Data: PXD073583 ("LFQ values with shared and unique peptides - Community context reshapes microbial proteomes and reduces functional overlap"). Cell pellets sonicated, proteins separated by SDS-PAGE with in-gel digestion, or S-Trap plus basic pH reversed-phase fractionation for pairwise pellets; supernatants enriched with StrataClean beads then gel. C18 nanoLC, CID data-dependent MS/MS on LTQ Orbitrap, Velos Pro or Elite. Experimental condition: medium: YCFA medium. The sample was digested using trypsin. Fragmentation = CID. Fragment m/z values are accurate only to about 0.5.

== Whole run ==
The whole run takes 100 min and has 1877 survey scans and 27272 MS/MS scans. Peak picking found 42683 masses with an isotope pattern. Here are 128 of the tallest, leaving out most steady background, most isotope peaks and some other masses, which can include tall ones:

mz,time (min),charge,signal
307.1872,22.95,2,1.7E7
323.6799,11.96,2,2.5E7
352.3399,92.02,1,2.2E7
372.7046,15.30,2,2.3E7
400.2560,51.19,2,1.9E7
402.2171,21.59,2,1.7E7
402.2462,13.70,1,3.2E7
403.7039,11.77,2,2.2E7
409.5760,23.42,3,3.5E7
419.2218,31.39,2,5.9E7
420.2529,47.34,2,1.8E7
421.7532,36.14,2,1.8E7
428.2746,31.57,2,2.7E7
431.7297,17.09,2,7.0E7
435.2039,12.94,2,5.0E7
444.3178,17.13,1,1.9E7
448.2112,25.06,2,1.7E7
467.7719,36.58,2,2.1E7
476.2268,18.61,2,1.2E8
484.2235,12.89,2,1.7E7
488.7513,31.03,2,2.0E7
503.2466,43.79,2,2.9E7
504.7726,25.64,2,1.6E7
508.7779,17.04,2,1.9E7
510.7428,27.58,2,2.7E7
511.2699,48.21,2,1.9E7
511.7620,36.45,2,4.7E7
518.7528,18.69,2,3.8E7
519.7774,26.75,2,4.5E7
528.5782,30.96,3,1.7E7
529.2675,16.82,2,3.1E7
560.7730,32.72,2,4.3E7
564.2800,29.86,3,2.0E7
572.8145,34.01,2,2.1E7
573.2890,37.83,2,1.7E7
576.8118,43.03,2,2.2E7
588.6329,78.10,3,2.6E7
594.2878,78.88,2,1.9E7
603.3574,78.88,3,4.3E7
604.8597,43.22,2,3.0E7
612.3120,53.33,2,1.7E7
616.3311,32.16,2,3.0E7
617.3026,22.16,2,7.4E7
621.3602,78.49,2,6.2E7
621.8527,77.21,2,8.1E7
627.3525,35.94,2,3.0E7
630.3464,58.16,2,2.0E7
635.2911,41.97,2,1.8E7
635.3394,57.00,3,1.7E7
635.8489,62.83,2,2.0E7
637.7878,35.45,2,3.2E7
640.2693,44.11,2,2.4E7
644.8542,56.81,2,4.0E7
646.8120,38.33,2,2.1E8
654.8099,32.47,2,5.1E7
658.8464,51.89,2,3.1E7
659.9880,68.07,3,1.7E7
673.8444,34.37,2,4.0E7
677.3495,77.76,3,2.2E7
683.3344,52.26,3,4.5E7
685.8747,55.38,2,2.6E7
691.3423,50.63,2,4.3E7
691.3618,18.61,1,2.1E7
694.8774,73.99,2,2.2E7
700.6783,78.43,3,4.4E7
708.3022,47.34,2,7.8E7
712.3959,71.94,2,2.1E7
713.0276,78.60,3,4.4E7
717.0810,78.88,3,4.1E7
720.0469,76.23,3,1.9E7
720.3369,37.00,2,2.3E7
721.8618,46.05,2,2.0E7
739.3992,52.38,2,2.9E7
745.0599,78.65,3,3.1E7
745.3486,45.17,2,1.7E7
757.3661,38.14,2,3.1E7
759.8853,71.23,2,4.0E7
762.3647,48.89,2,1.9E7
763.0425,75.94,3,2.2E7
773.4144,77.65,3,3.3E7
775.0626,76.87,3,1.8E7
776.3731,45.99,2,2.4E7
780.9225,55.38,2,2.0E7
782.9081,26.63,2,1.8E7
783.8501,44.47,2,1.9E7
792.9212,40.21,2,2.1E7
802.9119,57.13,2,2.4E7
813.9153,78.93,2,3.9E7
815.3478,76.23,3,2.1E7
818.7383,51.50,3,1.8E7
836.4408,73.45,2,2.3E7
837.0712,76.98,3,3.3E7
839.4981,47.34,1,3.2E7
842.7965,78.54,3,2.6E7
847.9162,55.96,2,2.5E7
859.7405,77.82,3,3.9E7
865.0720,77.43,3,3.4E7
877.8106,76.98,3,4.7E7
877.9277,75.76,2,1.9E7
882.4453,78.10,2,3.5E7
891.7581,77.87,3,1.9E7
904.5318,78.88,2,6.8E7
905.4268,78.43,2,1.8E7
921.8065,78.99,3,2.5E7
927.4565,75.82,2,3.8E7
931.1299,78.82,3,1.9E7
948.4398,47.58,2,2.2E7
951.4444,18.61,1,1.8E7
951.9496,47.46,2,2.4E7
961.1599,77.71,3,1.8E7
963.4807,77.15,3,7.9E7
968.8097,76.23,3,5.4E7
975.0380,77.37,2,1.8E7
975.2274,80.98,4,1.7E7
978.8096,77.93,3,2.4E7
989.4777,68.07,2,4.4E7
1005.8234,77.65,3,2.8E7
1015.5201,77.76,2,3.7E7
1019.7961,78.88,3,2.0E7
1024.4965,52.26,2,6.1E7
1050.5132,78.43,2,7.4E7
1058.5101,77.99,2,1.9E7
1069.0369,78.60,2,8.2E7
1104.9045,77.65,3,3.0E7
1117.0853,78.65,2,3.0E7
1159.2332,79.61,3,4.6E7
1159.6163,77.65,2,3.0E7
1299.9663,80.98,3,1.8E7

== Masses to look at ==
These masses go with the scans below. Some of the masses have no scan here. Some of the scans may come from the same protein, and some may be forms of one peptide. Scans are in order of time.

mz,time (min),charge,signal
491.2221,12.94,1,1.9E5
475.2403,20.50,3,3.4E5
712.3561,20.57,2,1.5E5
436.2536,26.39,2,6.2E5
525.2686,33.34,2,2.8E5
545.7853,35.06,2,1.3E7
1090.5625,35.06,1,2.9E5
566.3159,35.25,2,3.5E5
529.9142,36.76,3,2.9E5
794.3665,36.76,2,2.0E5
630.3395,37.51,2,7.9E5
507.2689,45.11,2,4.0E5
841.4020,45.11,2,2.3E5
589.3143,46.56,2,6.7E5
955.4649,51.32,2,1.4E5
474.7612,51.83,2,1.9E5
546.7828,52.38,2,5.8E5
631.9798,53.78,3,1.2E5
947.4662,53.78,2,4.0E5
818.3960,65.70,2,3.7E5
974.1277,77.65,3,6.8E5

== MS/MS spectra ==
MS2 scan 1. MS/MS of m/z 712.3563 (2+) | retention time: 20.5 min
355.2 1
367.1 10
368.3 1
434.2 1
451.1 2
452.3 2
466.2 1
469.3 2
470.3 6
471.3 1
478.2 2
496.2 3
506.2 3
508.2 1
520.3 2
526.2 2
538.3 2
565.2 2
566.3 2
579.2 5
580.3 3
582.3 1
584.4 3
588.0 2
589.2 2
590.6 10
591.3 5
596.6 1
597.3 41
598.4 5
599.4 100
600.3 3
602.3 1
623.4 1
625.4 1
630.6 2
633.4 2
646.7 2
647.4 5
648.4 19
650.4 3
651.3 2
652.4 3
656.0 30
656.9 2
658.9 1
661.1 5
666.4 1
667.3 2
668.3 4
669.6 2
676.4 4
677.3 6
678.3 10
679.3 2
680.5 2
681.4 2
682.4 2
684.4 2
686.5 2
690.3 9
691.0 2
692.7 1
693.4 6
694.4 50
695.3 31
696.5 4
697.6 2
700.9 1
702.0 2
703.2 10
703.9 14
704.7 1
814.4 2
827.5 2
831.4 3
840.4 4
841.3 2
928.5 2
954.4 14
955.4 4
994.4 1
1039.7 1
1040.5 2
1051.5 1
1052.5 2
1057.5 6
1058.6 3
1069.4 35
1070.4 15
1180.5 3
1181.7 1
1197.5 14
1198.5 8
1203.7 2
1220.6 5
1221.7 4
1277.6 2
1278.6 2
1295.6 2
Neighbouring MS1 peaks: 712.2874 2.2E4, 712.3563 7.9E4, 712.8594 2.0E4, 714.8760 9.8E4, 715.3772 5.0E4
Ions assigned: y3+ at 367.1 | y4+ at 496.2 | y5+ at 597.3 | y7+ at 840.4 | y8+ at 954.4 | y9+ at 1069.4 | y10+ at 1197.5 | y10++ at 599.4 | y11++ at 656.0 | b4+ at 470.3 | b5+ at 584.4 | b9+ at 1057.5 | b10+ at 1220.6 | y5-H2O+ at 579.2 | y6-H2O+ at 693.4 | y6-NH3+ at 694.4 | y9-NH3+ at 1052.5 | y10-NH3+ at 1180.5 | b5-H2O+ at 566.3 | parent-H2O++ at 703.2 | y3+ 13C at 368.3 | b4+ 13C at 471.3 | y5+ 13C at 598.4 | y7+ 13C at 841.3 | y8+ 13C at 955.4 | b9+ 13C at 1058.6 | y9+ 13C at 1070.4 | y10-NH3+ 13C at 1181.7 | y10+ 13C at 1198.5 | b10+ 13C at 1221.7
Suggested sequence: ILKDNENTEYGK 99%

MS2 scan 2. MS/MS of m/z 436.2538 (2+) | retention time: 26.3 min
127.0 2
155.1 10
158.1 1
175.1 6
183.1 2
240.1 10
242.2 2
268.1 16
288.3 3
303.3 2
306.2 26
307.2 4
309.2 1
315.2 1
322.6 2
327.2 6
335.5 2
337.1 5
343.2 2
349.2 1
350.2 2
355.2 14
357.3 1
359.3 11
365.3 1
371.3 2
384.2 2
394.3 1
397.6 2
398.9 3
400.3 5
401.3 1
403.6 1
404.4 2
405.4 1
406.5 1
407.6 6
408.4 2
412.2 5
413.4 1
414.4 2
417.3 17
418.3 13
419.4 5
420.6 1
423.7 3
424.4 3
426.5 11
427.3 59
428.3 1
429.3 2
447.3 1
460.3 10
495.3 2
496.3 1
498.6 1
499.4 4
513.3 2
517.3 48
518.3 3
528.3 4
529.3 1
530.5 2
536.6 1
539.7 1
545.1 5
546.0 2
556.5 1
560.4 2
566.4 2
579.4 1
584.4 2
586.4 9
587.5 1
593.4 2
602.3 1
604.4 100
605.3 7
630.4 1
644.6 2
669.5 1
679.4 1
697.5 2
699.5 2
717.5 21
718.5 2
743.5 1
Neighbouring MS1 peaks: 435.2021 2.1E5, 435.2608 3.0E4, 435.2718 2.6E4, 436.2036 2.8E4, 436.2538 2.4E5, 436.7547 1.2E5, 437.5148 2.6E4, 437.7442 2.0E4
Ions assigned: y1+ at 175.1 | y2+ at 288.3 | y3+ at 359.3 | y4+ at 460.3 | y5+ at 517.3 | y6+ at 604.4 | y7+ at 717.5 | b2+ at 155.1 | b3+ at 268.1 | b4+ at 355.2 | b5+ at 412.2 | b8+ at 697.5 | y5-H2O+ at 499.4 | y6-H2O+ at 586.4 | b4-H2O+ at 337.1 | b6-H2O+ at 495.3 | a2+ at 127.0 | a3+ at 240.1 | a4+ at 327.2 | parent-H2O++ at 427.3 | y5+ 13C at 518.3 | y6-H2O+ 13C at 587.5 | y6+ 13C at 605.3 | y7+ 13C at 718.5
Suggested sequence: GPISGTALR 99%

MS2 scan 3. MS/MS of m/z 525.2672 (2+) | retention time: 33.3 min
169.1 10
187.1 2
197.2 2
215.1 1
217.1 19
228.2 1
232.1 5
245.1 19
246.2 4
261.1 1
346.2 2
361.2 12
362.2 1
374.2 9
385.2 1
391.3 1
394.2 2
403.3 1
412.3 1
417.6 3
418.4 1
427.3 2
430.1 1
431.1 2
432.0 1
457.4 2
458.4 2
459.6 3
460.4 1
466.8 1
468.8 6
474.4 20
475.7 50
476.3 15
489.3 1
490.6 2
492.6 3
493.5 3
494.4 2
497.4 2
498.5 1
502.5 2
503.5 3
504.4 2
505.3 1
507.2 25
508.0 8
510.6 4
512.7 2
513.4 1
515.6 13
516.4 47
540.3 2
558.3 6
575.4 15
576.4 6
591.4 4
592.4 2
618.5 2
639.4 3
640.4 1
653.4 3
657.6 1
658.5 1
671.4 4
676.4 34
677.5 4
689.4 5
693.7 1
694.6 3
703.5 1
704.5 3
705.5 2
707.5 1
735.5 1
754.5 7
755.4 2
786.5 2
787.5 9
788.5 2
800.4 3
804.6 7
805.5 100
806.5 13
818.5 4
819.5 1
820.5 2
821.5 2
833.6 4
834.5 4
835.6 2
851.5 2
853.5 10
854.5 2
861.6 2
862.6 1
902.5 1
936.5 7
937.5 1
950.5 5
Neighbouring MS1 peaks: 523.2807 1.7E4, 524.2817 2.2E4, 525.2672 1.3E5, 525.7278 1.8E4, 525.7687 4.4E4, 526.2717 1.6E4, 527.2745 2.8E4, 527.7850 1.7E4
Ions assigned: y2+ at 232.1 | y3+ at 361.2 | y4+ at 474.4 | y5+ at 575.4 | y6+ at 676.4 | y7+ at 805.5 | y8+ at 936.5 | y8++ at 468.8 | b2+ at 245.1 | b3+ at 374.2 | b5+ at 576.4 | b6+ at 689.4 | b7+ at 818.5 | y7-H2O+ at 787.5 | b6-H2O+ at 671.4 | b7-H2O+ at 800.4 | a2+ at 217.1 | parent-H2O++ at 516.4 | y3+ 13C at 362.2 | y6+ 13C at 677.5 | y7+ 13C at 806.5 | b7+ 13C at 819.5 | y8+ 13C at 937.5
Suggested sequence: IMETTLEGR 99%

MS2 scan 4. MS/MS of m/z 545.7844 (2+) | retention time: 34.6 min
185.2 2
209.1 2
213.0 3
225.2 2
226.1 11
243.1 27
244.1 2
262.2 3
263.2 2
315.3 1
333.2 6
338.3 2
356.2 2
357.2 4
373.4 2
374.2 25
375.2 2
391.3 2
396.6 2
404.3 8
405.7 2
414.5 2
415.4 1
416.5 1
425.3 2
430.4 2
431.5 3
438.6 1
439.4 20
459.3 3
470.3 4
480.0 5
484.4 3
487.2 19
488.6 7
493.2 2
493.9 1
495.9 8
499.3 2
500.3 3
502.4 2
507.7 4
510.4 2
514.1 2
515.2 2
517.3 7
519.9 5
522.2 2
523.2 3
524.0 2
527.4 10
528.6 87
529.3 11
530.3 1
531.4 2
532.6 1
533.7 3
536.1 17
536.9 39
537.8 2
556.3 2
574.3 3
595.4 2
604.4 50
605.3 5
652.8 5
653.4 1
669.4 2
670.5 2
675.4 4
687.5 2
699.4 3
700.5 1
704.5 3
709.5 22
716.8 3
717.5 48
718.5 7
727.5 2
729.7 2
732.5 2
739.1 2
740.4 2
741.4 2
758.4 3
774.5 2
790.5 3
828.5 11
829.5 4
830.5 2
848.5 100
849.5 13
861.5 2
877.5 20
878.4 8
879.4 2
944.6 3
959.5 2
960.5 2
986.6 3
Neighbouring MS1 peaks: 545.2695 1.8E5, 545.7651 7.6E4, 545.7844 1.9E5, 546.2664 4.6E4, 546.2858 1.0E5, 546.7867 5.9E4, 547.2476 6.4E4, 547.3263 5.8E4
Ions assigned: y3+ at 333.2 | y4+ at 404.3 | y5+ at 517.3 | y6+ at 604.4 | y7+ at 717.5 | y8+ at 848.5 | b2+ at 243.1 | b3+ at 374.2 | b4+ at 487.2 | b5+ at 574.3 | b7+ at 758.4 | b9+ at 944.6 | y5-NH3+ at 500.3 | y7-H2O+ at 699.4 | y9-NH3+ at 959.5 | b2-NH3+ at 226.1 | b3-H2O+ at 356.2 | b3-NH3+ at 357.2 | b4-NH3+ at 470.3 | b5-H2O+ at 556.3 | b6-H2O+ at 669.4 | a4+ at 459.3 | parent-H2O++ at 536.9 | b3+ 13C at 375.2 | y6+ 13C at 605.3 | y7-H2O+ 13C at 700.5 | y7+ 13C at 718.5 | y8+ 13C at 849.5
Suggested sequence: NQMISIAGEK 90%

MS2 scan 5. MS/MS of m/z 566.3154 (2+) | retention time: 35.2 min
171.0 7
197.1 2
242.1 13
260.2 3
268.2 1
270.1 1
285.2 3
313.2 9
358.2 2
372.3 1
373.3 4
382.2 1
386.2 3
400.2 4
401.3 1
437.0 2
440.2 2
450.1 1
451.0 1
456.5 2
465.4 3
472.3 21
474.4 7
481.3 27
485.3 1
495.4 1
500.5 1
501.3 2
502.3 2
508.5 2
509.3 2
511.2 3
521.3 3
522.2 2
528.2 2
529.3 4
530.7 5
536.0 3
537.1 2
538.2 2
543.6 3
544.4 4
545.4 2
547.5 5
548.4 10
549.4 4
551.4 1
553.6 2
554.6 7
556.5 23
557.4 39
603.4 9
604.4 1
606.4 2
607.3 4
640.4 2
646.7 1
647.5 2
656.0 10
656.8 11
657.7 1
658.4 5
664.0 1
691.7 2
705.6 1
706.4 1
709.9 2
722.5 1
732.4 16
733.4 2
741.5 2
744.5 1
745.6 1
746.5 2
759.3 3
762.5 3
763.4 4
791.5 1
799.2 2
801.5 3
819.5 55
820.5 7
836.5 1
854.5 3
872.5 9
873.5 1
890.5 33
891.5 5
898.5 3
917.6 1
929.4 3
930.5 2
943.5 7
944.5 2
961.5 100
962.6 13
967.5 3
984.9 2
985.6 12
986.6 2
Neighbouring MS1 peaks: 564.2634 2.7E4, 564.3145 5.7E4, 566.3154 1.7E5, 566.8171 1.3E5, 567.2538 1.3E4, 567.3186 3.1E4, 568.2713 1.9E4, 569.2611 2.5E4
Ions assigned: y2+ at 260.2 | y3+ at 373.3 | y4+ at 474.4 | y5+ at 603.4 | y6+ at 732.4 | y7+ at 819.5 | y8+ at 890.5 | y9+ at 961.5 | y9++ at 481.3 | b2+ at 171.0 | b3+ at 242.1 | b4+ at 313.2 | b5+ at 400.2 | b6+ at 529.3 | b7+ at 658.4 | b9+ at 872.5 | b10+ at 985.6 | y7-H2O+ at 801.5 | y9-H2O+ at 943.5 | y9-H2O++ at 472.3 | b6-H2O+ at 511.2 | b10-H2O+ at 967.5 | a4+ at 285.2 | parent-H2O++ at 557.4 | b5+ 13C at 401.3 | y5+ 13C at 604.4 | y6+ 13C at 733.4 | y7+ 13C at 820.5 | y8+ 13C at 891.5 | y9+ 13C at 962.6 | b10+ 13C at 986.6
Suggested sequence: AVAASEETLLK 99%

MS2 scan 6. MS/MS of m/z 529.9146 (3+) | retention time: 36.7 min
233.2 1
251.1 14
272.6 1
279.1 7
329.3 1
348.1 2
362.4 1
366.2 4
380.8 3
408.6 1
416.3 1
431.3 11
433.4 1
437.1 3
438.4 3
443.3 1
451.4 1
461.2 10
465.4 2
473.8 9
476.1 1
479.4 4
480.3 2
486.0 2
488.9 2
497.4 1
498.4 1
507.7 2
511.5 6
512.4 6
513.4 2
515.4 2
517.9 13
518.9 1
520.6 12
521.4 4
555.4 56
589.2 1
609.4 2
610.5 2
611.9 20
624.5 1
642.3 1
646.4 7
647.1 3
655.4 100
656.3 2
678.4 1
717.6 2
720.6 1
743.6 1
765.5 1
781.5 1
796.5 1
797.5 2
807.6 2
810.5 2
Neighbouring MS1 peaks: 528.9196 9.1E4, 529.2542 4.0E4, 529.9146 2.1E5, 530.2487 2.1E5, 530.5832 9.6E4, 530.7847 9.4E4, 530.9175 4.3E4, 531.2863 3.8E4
Ions assigned: y7++ at 380.8 | y8++ at 438.4 | y9++ at 473.8 | y10++ at 555.4 | y11++ at 611.9 | y12++ at 655.4 | b2+ at 279.1 | b3+ at 366.2 | b4+ at 479.4 | y12-H2O++ at 646.4 | y12-H2O+++ at 431.3 | b4-H2O+ at 461.2 | a2+ at 251.1
Suggested sequence: DYSIYADTDSKPGR 99%

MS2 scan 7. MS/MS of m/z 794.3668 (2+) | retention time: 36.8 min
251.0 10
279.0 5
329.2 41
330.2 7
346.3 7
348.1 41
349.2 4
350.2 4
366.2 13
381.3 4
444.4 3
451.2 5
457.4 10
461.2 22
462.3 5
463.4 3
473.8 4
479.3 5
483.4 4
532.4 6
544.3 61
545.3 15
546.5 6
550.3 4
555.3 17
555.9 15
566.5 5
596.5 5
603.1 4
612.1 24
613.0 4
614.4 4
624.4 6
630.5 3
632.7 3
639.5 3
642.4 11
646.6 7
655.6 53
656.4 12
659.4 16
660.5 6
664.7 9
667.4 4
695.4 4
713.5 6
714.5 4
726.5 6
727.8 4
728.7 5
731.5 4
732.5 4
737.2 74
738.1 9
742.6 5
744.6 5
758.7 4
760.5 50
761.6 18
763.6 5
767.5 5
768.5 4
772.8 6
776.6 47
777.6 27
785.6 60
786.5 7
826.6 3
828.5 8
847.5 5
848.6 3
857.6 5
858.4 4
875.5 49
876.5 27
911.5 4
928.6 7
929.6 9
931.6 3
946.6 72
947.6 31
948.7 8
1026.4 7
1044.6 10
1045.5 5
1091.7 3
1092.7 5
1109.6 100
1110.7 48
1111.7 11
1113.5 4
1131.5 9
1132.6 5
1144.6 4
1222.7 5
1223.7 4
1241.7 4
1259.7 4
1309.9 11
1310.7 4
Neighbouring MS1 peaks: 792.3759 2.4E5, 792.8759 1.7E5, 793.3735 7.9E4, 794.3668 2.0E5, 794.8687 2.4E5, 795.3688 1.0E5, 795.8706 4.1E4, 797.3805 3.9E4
The same neutral mass as scan 6, at another charge and at about the same time. Recurring here: scan 6's b3+, b4+, y10++, y11++ and y12++.
Ions assigned: y3+ at 329.2 | y4+ at 457.4 | y5+ at 544.3 | y6+ at 659.4 | y7+ at 760.5 | y8+ at 875.5 | y9+ at 946.6 | y10+ at 1109.6 | y10++ at 555.3 | y11+ at 1222.7 | y11++ at 612.1 | y12+ at 1309.9 | y12++ at 655.6 | y13++ at 737.2 | b3+ at 366.2 | b4+ at 479.3 | b5+ at 642.4 | b6+ at 713.5 | b7+ at 828.5 | b8+ at 929.6 | b9+ at 1044.6 | b10+ at 1131.5 | b11+ at 1259.7 | y7-H2O+ at 742.6 | y8-H2O+ at 857.6 | y9-H2O+ at 928.6 | b3-H2O+ at 348.1 | b4-H2O+ at 461.2 | b5-H2O+ at 624.4 | b6-H2O+ at 695.4 | b8-H2O+ at 911.5 | b9-H2O+ at 1026.4 | b10-H2O+ at 1113.5 | b11-H2O+ at 1241.7 | a2+ at 251.0 | a4+ at 451.2 | a5+ at 614.4 | parent-H2O++ at 785.6 | b4-H2O+ 13C at 462.3 | y5+ 13C at 545.3 | y6+ 13C at 660.5 | y7+ 13C at 761.6 | y8+ 13C at 876.5 | y9+ 13C at 947.6 | b9+ 13C at 1045.5 | y10+ 13C at 1110.7 | b10+ 13C at 1132.6 | y11+ 13C at 1223.7 | y12+ 13C at 1310.7
Suggested sequence: DYSIYADTDSKPGR 99%

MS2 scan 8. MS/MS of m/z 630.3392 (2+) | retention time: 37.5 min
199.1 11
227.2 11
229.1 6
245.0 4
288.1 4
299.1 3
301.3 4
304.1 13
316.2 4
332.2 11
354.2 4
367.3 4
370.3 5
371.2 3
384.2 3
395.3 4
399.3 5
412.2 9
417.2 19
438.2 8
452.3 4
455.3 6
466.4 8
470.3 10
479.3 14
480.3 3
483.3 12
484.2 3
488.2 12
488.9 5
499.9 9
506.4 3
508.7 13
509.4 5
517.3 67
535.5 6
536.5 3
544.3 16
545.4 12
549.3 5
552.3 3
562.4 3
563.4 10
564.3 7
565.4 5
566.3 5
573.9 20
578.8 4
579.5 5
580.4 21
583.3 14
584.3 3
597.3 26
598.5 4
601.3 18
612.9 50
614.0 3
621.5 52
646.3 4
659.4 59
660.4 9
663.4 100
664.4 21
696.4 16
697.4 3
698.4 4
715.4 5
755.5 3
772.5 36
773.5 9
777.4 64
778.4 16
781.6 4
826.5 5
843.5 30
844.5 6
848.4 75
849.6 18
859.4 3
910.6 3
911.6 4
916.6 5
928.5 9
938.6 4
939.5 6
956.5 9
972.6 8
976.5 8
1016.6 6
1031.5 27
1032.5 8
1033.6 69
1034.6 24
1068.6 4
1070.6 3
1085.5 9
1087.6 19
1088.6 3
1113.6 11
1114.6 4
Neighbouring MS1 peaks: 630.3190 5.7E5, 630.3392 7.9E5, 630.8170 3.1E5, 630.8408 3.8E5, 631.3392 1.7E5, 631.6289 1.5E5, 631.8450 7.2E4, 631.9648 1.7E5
Ions assigned: y3+ at 332.2 | y4+ at 479.3 | y5+ at 566.3 | y6+ at 663.4 | y7+ at 777.4 | y8+ at 848.4 | y9+ at 976.5 | y10+ at 1033.6 | y10++ at 517.3 | y11++ at 573.9 | b2+ at 227.2 | b4+ at 412.2 | b5+ at 483.3 | b6+ at 597.3 | b8+ at 781.6 | b9+ at 928.5 | b11+ at 1113.6 | y5-NH3+ at 549.3 | y6-NH3+ at 646.3 | y10-NH3+ at 1016.6 | b4-NH3+ at 395.3 | b5-NH3+ at 466.4 | b6-NH3+ at 580.4 | b9-NH3+ at 911.6 | a2+ at 199.1 | a4+ at 384.2 | a5+ at 455.3 | parent-H2O++ at 621.5 | y4+ 13C at 480.3 | b5+ 13C at 484.2 | b6+ 13C at 598.5 | y6+ 13C at 664.4 | y7+ 13C at 778.4 | y8+ 13C at 849.6 | y10+ 13C at 1034.6 | b11+ 13C at 1114.6
Suggested sequence: LLGQANPSFGQK 99%

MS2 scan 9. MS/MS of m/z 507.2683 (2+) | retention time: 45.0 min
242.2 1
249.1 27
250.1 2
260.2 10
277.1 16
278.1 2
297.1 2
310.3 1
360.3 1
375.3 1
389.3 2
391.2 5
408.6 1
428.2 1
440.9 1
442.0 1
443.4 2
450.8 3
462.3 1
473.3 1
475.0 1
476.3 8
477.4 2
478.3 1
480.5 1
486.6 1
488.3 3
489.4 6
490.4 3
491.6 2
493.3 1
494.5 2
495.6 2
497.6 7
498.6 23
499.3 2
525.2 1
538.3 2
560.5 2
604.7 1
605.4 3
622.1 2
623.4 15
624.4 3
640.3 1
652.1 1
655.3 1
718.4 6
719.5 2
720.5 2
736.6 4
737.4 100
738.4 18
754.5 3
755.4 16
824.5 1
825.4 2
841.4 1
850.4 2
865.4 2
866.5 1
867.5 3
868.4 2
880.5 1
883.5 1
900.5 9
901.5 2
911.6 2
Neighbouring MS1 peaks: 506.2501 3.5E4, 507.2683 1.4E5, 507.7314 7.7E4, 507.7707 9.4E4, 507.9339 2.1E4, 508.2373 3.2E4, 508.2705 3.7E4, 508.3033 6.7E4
Ions assigned: y2+ at 260.2 | y4+ at 476.3 | y5+ at 623.4 | y6+ at 737.4 | y7+ at 900.5 | y7++ at 450.8 | b2+ at 277.1 | b3+ at 391.2 | b4+ at 538.3 | b7+ at 867.5 | y5-H2O+ at 605.4 | y6-NH3+ at 720.5 | a2+ at 249.1 | parent-H2O++ at 498.6 | y4+ 13C at 477.4 | y5+ 13C at 624.4 | y6+ 13C at 738.4 | y7+ 13C at 901.5
Suggested sequence: LYNFSEIK 99%

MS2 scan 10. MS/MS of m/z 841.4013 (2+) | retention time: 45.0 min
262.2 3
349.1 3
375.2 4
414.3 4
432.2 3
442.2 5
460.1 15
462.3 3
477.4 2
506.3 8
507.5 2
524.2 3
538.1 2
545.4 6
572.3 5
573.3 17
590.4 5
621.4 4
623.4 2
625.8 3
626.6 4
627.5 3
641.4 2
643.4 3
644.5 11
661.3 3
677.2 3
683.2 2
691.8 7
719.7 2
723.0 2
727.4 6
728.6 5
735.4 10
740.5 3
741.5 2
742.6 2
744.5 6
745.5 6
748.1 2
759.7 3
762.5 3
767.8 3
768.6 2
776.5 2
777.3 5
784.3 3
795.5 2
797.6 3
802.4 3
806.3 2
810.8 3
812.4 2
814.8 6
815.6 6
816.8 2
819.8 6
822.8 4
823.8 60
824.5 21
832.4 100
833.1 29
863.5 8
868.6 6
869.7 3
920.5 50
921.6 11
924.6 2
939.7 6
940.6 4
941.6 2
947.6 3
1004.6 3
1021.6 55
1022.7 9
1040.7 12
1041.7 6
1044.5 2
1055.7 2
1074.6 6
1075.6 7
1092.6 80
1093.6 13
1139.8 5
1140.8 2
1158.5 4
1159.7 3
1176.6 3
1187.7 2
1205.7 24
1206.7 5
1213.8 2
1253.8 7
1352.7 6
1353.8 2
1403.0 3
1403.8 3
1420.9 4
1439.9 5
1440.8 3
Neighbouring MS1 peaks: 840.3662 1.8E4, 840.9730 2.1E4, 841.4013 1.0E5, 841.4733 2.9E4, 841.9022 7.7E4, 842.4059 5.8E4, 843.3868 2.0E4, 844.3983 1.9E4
Ions assigned: y2+ at 262.2 | y3+ at 375.2 | y4+ at 506.3 | y5+ at 621.4 | y6+ at 735.4 | y7+ at 863.5 | y8+ at 920.5 | y9+ at 1021.6 | y10+ at 1092.6 | y11+ at 1205.7 | y12+ at 1352.7 | y13+ at 1439.9 | b4+ at 477.4 | b5+ at 590.4 | b6+ at 661.3 | b7+ at 762.5 | b9+ at 947.6 | b11+ at 1176.6 | b13+ at 1420.9 | y10-H2O+ at 1074.6 | y11-H2O+ at 1187.7 | b5-H2O+ at 572.3 | b5-NH3+ at 573.3 | b6-H2O+ at 643.4 | b6-NH3+ at 644.5 | b7-H2O+ at 744.5 | b7-NH3+ at 745.5 | b10-NH3+ at 1044.5 | parent-H2O++ at 832.4 | y4+ 13C at 507.5 | y8+ 13C at 921.6 | y9+ 13C at 1022.7 | y10+ 13C at 1093.6 | y11+ 13C at 1206.7 | y12+ 13C at 1353.8 | y13+ 13C at 1440.8
Suggested sequence: QNSFIATGQNDMISR 99%

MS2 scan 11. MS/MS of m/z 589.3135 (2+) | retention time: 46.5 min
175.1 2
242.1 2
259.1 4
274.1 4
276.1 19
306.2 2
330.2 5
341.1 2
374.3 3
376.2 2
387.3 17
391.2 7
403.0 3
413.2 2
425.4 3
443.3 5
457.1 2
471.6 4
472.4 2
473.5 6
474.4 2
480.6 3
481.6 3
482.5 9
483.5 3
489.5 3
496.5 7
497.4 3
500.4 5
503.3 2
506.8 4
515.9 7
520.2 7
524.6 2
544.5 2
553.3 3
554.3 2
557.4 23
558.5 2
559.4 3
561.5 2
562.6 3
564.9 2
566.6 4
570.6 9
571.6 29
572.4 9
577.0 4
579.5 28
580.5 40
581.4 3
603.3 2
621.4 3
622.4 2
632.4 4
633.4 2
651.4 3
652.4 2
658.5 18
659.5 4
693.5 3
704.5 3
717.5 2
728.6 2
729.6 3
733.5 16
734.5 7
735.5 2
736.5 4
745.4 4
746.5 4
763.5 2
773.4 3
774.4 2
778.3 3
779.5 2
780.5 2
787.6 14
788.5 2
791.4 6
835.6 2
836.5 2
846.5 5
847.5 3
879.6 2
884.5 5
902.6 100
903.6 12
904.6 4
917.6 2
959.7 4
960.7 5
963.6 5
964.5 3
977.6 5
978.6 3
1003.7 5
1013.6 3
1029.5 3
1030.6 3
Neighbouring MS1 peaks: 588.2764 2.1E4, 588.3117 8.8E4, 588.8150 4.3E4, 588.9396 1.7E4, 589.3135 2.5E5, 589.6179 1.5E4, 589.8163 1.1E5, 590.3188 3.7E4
Ions assigned: y1+ at 175.1 | y2+ at 274.1 | y3+ at 387.3 | y4+ at 500.4 | y5+ at 557.4 | y6+ at 658.5 | y7+ at 787.6 | y8+ at 902.6 | y9+ at 1030.6 | b2+ at 276.1 | b3+ at 391.2 | b4+ at 520.2 | b5+ at 621.4 | b7+ at 791.4 | y4-H2O+ at 482.5 | y8-H2O+ at 884.5 | y9-NH3+ at 1013.6 | b2-NH3+ at 259.1 | b5-H2O+ at 603.3 | b7-H2O+ at 773.4 | parent-H2O++ at 580.5 | y4-H2O+ 13C at 483.5 | y5+ 13C at 558.5 | y6+ 13C at 659.5 | y7+ 13C at 788.5 | y8+ 13C at 903.6
Suggested sequence: FQDETGILVR 99%

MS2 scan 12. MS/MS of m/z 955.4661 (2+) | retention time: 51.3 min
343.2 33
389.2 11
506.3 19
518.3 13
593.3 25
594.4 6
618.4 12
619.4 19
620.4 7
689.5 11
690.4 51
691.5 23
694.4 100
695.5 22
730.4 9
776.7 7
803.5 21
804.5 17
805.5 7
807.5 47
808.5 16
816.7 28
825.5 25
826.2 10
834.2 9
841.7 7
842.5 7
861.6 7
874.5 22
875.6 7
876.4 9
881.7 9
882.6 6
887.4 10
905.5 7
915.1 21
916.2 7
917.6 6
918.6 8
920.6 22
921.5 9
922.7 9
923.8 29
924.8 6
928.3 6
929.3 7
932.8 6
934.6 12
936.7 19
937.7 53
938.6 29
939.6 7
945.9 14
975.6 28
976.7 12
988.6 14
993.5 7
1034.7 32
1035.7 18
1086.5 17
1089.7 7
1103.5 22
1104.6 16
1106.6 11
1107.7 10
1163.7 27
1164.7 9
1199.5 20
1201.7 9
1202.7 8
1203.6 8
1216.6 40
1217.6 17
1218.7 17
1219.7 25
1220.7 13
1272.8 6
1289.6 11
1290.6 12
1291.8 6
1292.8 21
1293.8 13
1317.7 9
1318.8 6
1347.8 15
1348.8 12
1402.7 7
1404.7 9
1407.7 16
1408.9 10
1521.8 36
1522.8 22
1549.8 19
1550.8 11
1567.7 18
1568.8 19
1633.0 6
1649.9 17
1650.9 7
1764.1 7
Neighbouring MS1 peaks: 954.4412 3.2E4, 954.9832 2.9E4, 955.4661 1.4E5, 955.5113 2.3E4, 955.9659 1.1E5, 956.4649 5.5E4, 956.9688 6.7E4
Ions assigned: y3+ at 343.2 | y4+ at 506.3 | y5+ at 593.3 | y6+ at 694.4 | y7+ at 807.5 | y8+ at 920.6 | y9+ at 1034.7 | y10+ at 1163.7 | y11+ at 1292.8 | y12+ at 1407.7 | y13+ at 1521.8 | y14+ at 1649.9 | y14++ at 825.5 | b3+ at 389.2 | b5+ at 618.4 | b7+ at 876.4 | b9+ at 1103.5 | b10+ at 1216.6 | b11+ at 1317.7 | b12+ at 1404.7 | b13+ at 1567.7 | y14-NH3+ at 1633.0 | b6-NH3+ at 730.4 | b9-NH3+ at 1086.5 | b10-NH3+ at 1199.5 | a11+ at 1289.6 | y5+ 13C at 594.4 | y6+ 13C at 695.5 | y7+ 13C at 808.5 | y8+ 13C at 921.5 | y9+ 13C at 1035.7 | b9+ 13C at 1104.6 | y10+ 13C at 1164.7 | b10+ 13C at 1217.6 | y11+ 13C at 1293.8 | b11+ 13C at 1318.8 | y12+ 13C at 1408.9 | y13+ 13C at 1522.8 | b13+ 13C at 1568.8 | y14+ 13C at 1650.9
Suggested sequence: M(+15.99)IQNDEENLITSYPVK 99%

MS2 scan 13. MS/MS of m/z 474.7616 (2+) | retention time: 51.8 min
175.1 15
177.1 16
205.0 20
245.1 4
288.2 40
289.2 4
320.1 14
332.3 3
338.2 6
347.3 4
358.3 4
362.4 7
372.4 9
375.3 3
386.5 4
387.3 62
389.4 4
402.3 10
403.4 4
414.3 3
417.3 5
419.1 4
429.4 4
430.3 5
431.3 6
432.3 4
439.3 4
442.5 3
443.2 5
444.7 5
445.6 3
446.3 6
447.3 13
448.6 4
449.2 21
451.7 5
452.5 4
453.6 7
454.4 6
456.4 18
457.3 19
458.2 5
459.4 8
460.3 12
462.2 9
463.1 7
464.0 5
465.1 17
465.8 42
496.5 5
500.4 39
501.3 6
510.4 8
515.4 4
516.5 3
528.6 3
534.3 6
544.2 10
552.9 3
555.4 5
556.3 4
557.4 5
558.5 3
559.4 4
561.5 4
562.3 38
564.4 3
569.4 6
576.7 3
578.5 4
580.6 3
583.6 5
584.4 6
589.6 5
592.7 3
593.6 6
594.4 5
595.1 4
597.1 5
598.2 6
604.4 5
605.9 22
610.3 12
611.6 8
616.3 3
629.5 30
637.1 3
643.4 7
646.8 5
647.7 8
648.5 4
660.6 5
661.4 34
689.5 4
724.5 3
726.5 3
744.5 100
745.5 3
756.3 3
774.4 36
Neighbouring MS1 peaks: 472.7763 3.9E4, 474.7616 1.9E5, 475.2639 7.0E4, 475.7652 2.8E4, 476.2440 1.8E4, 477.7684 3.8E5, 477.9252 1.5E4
Ions assigned: y1+ at 175.1 | y2+ at 288.2 | y3+ at 387.3 | y4+ at 500.4 | y5+ at 629.5 | y6+ at 744.5 | b3+ at 320.1 | b4+ at 449.2 | b5+ at 562.3 | b6+ at 661.4 | b7+ at 774.4 | y6-H2O+ at 726.5 | b5-H2O+ at 544.2 | b6-H2O+ at 643.4 | a2+ at 177.1 | parent-H2O++ at 465.8 | y4+ 13C at 501.3 | y6+ 13C at 745.5
Suggested sequence: GFDEIVIR 99%

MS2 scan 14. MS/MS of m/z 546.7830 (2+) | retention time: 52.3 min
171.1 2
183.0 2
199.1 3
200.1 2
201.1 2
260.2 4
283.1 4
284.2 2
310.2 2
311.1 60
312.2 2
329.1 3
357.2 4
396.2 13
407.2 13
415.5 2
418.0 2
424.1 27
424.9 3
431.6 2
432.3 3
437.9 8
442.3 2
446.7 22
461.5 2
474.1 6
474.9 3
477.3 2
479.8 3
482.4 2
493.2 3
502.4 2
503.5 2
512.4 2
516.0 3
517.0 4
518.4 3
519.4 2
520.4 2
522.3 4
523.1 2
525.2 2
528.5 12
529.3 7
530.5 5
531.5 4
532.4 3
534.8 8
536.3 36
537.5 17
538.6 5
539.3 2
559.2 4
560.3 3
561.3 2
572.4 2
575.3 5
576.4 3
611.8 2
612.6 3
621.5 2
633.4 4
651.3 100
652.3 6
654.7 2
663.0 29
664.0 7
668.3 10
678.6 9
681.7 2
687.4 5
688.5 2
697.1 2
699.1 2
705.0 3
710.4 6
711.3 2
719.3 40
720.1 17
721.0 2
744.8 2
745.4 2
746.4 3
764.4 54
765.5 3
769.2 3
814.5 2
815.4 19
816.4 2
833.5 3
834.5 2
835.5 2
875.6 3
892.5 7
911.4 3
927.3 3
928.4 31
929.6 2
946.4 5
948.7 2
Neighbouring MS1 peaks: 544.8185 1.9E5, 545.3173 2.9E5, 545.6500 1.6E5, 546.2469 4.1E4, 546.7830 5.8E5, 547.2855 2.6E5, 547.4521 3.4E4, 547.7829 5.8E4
Ions assigned: y2+ at 260.2 | y3+ at 407.2 | y4+ at 536.3 | y5+ at 651.3 | y6+ at 764.4 | y7+ at 892.5 | y7++ at 446.7 | b3+ at 329.1 | b4+ at 442.3 | b7+ at 833.5 | y4-H2O+ at 518.4 | y5-H2O+ at 633.4 | y6-H2O+ at 746.4 | y7-H2O++ at 437.9 | b2-H2O+ at 183.0 | b3-H2O+ at 311.1 | b4-H2O+ at 424.1 | b6-H2O+ at 668.3 | b7-H2O+ at 815.4 | b8-H2O+ at 928.4 | y5+ 13C at 652.3 | y6+ 13C at 765.5 | b8-H2O+ 13C at 929.6
Suggested sequence: EAQLDEFIK 99%

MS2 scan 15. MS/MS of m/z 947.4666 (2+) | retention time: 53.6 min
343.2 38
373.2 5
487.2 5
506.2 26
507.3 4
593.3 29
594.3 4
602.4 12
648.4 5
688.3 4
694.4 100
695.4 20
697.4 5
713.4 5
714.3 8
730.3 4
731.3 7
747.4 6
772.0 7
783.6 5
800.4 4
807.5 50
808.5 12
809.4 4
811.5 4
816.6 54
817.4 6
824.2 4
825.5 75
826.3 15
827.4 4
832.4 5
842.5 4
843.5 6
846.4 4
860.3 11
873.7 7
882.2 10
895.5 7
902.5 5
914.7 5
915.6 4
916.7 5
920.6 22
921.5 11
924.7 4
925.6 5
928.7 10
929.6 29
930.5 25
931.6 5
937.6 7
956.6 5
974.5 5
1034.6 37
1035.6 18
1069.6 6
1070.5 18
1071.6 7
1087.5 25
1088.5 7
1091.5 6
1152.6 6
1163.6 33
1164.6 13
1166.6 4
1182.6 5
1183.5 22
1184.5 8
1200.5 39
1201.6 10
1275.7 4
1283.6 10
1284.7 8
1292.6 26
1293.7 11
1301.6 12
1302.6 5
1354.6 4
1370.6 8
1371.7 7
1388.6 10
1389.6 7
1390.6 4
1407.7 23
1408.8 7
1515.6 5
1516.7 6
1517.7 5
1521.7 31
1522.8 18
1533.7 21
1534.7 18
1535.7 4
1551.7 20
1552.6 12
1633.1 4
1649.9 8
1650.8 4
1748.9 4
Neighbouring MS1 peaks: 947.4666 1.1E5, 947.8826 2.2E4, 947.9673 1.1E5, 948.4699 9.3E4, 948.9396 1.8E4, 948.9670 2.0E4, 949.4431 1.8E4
Compared with scan 12, the neutral mass is about 16.00 Da lighter. Shared peaks include scan 12's y8+, y9+, y10+, y11+, y12+, y13+, y14+ and y14++. Shifted by that mass: scan 12's b3+ to 373.2, b5+ to 602.4, b7+ to 860.3, b9+ to 1087.5, b10+ to 1200.5.
Ions assigned: y3+ at 343.2 | y4+ at 506.2 | y5+ at 593.3 | y6+ at 694.4 | y7+ at 807.5 | y8+ at 920.6 | y9+ at 1034.6 | y10+ at 1163.6 | y11+ at 1292.6 | y12+ at 1407.7 | y13+ at 1521.7 | y14+ at 1649.9 | y14++ at 825.5 | y15++ at 882.2 | b3+ at 373.2 | b4+ at 487.2 | b5+ at 602.4 | b6+ at 731.3 | b7+ at 860.3 | b9+ at 1087.5 | b10+ at 1200.5 | b11+ at 1301.6 | b12+ at 1388.6 | b13+ at 1551.7 | y8-H2O+ at 902.5 | y11-NH3+ at 1275.7 | y14-H2O++ at 816.6 | b6-H2O+ at 713.4 | b6-NH3+ at 714.3 | b9-NH3+ at 1070.5 | b10-H2O+ at 1182.6 | b10-NH3+ at 1183.5 | b11-H2O+ at 1283.6 | b12-H2O+ at 1370.6 | b13-H2O+ at 1533.7 | a7+ at 832.4 | y4+ 13C at 507.3 | y5+ 13C at 594.3 | y6+ 13C at 695.4 | y7+ 13C at 808.5 | y8+ 13C at 921.5 | y9+ 13C at 1035.6 | b9-NH3+ 13C at 1071.6 | b9+ 13C at 1088.5 | y10+ 13C at 1164.6 | b10-NH3+ 13C at 1184.5 | b10+ 13C at 1201.6 | y11+ 13C at 1293.7 | b11+ 13C at 1302.6 | y12+ 13C at 1408.8 | y13+ 13C at 1522.8 | b13-H2O+ 13C at 1534.7 | b13+ 13C at 1552.6 | y14+ 13C at 1650.8
Suggested sequence: MIQNDEENLITSYPVK 99%

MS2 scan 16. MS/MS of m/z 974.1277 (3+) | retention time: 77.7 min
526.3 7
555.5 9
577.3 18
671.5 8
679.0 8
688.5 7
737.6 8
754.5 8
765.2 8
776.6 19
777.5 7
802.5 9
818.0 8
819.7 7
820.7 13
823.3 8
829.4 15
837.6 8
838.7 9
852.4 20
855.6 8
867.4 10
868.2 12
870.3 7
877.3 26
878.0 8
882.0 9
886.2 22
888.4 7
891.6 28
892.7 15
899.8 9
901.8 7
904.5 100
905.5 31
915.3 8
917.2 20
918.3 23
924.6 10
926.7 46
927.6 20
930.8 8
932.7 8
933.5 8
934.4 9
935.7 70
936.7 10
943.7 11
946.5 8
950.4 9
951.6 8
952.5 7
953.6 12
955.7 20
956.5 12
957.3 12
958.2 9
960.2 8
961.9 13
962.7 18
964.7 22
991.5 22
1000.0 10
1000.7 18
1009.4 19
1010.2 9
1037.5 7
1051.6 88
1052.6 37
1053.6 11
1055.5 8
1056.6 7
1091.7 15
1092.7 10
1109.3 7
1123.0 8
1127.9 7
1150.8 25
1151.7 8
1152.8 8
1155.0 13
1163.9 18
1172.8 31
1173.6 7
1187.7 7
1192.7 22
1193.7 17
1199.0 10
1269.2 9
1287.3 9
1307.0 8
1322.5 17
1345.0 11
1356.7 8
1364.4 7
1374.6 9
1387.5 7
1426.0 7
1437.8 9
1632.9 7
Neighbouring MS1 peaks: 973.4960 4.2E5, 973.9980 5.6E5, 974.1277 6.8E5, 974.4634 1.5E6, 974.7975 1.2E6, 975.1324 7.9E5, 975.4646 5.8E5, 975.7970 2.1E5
Ions assigned: y5+ at 577.3 | y8+ at 904.5 | y9+ at 1051.6 | y9++ at 526.3 | y10+ at 1150.8 | y16++ at 868.2 | b9+ at 1055.5 | b12+ at 1374.6 | b15++ at 829.4 | b16++ at 886.2 | b17++ at 935.7 | b18++ at 1009.4 | b21++ at 1172.8 | b12-H2O+ at 1356.7 | b17-H2O++ at 926.7 | y8+ 13C at 905.5 | y9+ 13C at 1052.6 | y10+ 13C at 1151.7
Suggested sequence: ELAEHLTNFMTSPADLVFPTEPMDSK 90%

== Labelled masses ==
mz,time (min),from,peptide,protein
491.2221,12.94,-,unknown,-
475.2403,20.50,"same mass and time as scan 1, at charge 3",ILKDNENTEYGK,GH3 auxin-responsive promoter (A0A1M5PXN7)
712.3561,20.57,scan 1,ILKDNENTEYGK,GH3 auxin-responsive promoter (A0A1M5PXN7)
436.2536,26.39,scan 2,GPISGTALR,GH3 auxin-responsive promoter (A0A1M5PXN7)
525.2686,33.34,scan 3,IMETTLEGR,"ABC-type bacteriocin/lantibiotic exporter, contains an N-terminal double-glycine peptidase domain (A0A1M5XTT3)"
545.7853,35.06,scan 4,NQMISIAGEK,GH3 auxin-responsive promoter (A0A1M5PXN7)
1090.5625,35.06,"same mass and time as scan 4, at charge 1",NQMISIAGEK,GH3 auxin-responsive promoter (A0A1M5PXN7)
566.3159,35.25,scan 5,AVAASEETLLK,GH3 auxin-responsive promoter (A0A1M5PXN7)
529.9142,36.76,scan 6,DYSIYADTDSKPGR,GH3 auxin-responsive promoter (A0A1M5PXN7)
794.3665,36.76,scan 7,DYSIYADTDSKPGR,GH3 auxin-responsive promoter (A0A1M5PXN7)
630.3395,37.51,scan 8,LLGQANPSFGQK,GH3 auxin-responsive promoter (A0A1M5PXN7)
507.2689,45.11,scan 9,LYNFSEIK,GH3 auxin-responsive promoter (A0A1M5PXN7)
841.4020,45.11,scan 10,QNSFIATGQNDMISR,"ABC-type bacteriocin/lantibiotic exporter, contains an N-terminal double-glycine peptidase domain (A0A1M5XTT3)"
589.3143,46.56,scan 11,FQDETGILVR,GH3 auxin-responsive promoter (A0A1M5PXN7)
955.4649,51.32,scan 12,M(+15.99)IQNDEENLITSYPVK,GH3 auxin-responsive promoter (A0A1M5PXN7)
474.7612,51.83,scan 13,GFDEIVIR,GH3 auxin-responsive promoter (A0A1M5PXN7)
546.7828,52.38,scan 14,EAQLDEFIK,"ABC-type bacteriocin/lantibiotic exporter, contains an N-terminal double-glycine peptidase domain (A0A1M5XTT3)"
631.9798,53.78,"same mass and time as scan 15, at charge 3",MIQNDEENLITSYPVK,GH3 auxin-responsive promoter (A0A1M5PXN7)
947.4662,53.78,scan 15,MIQNDEENLITSYPVK,GH3 auxin-responsive promoter (A0A1M5PXN7)
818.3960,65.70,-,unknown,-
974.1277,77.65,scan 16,ELAEHLTNFMTSPADLVFPTEPMDSK,GH3 auxin-responsive promoter (A0A1M5PXN7)

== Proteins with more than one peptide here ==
- Scans 1, 2, 4, 5, 6, 7, 8, 9, 11, 12, 13, 15 and 16: 11 peptides of GH3 auxin-responsive promoter (SAMN02745229_00128, A0A1M5PXN7, Butyrivibrio fibrisolvens). These scans cover residues 34-64, 88-103, 175-209, 291-298, 426-435, 448-471 and 497-508 of its 568 residues.
- Scans 3, 10 and 14: 3 peptides of ABC-type bacteriocin/lantibiotic exporter, contains an N-terminal double-glycine peptidase domain (SAMN02745229_01321, A0A1M5XTT3, Butyrivibrio fibrisolvens). These scans cover residues 123-137, 498-506 and 598-606 of its 610 residues.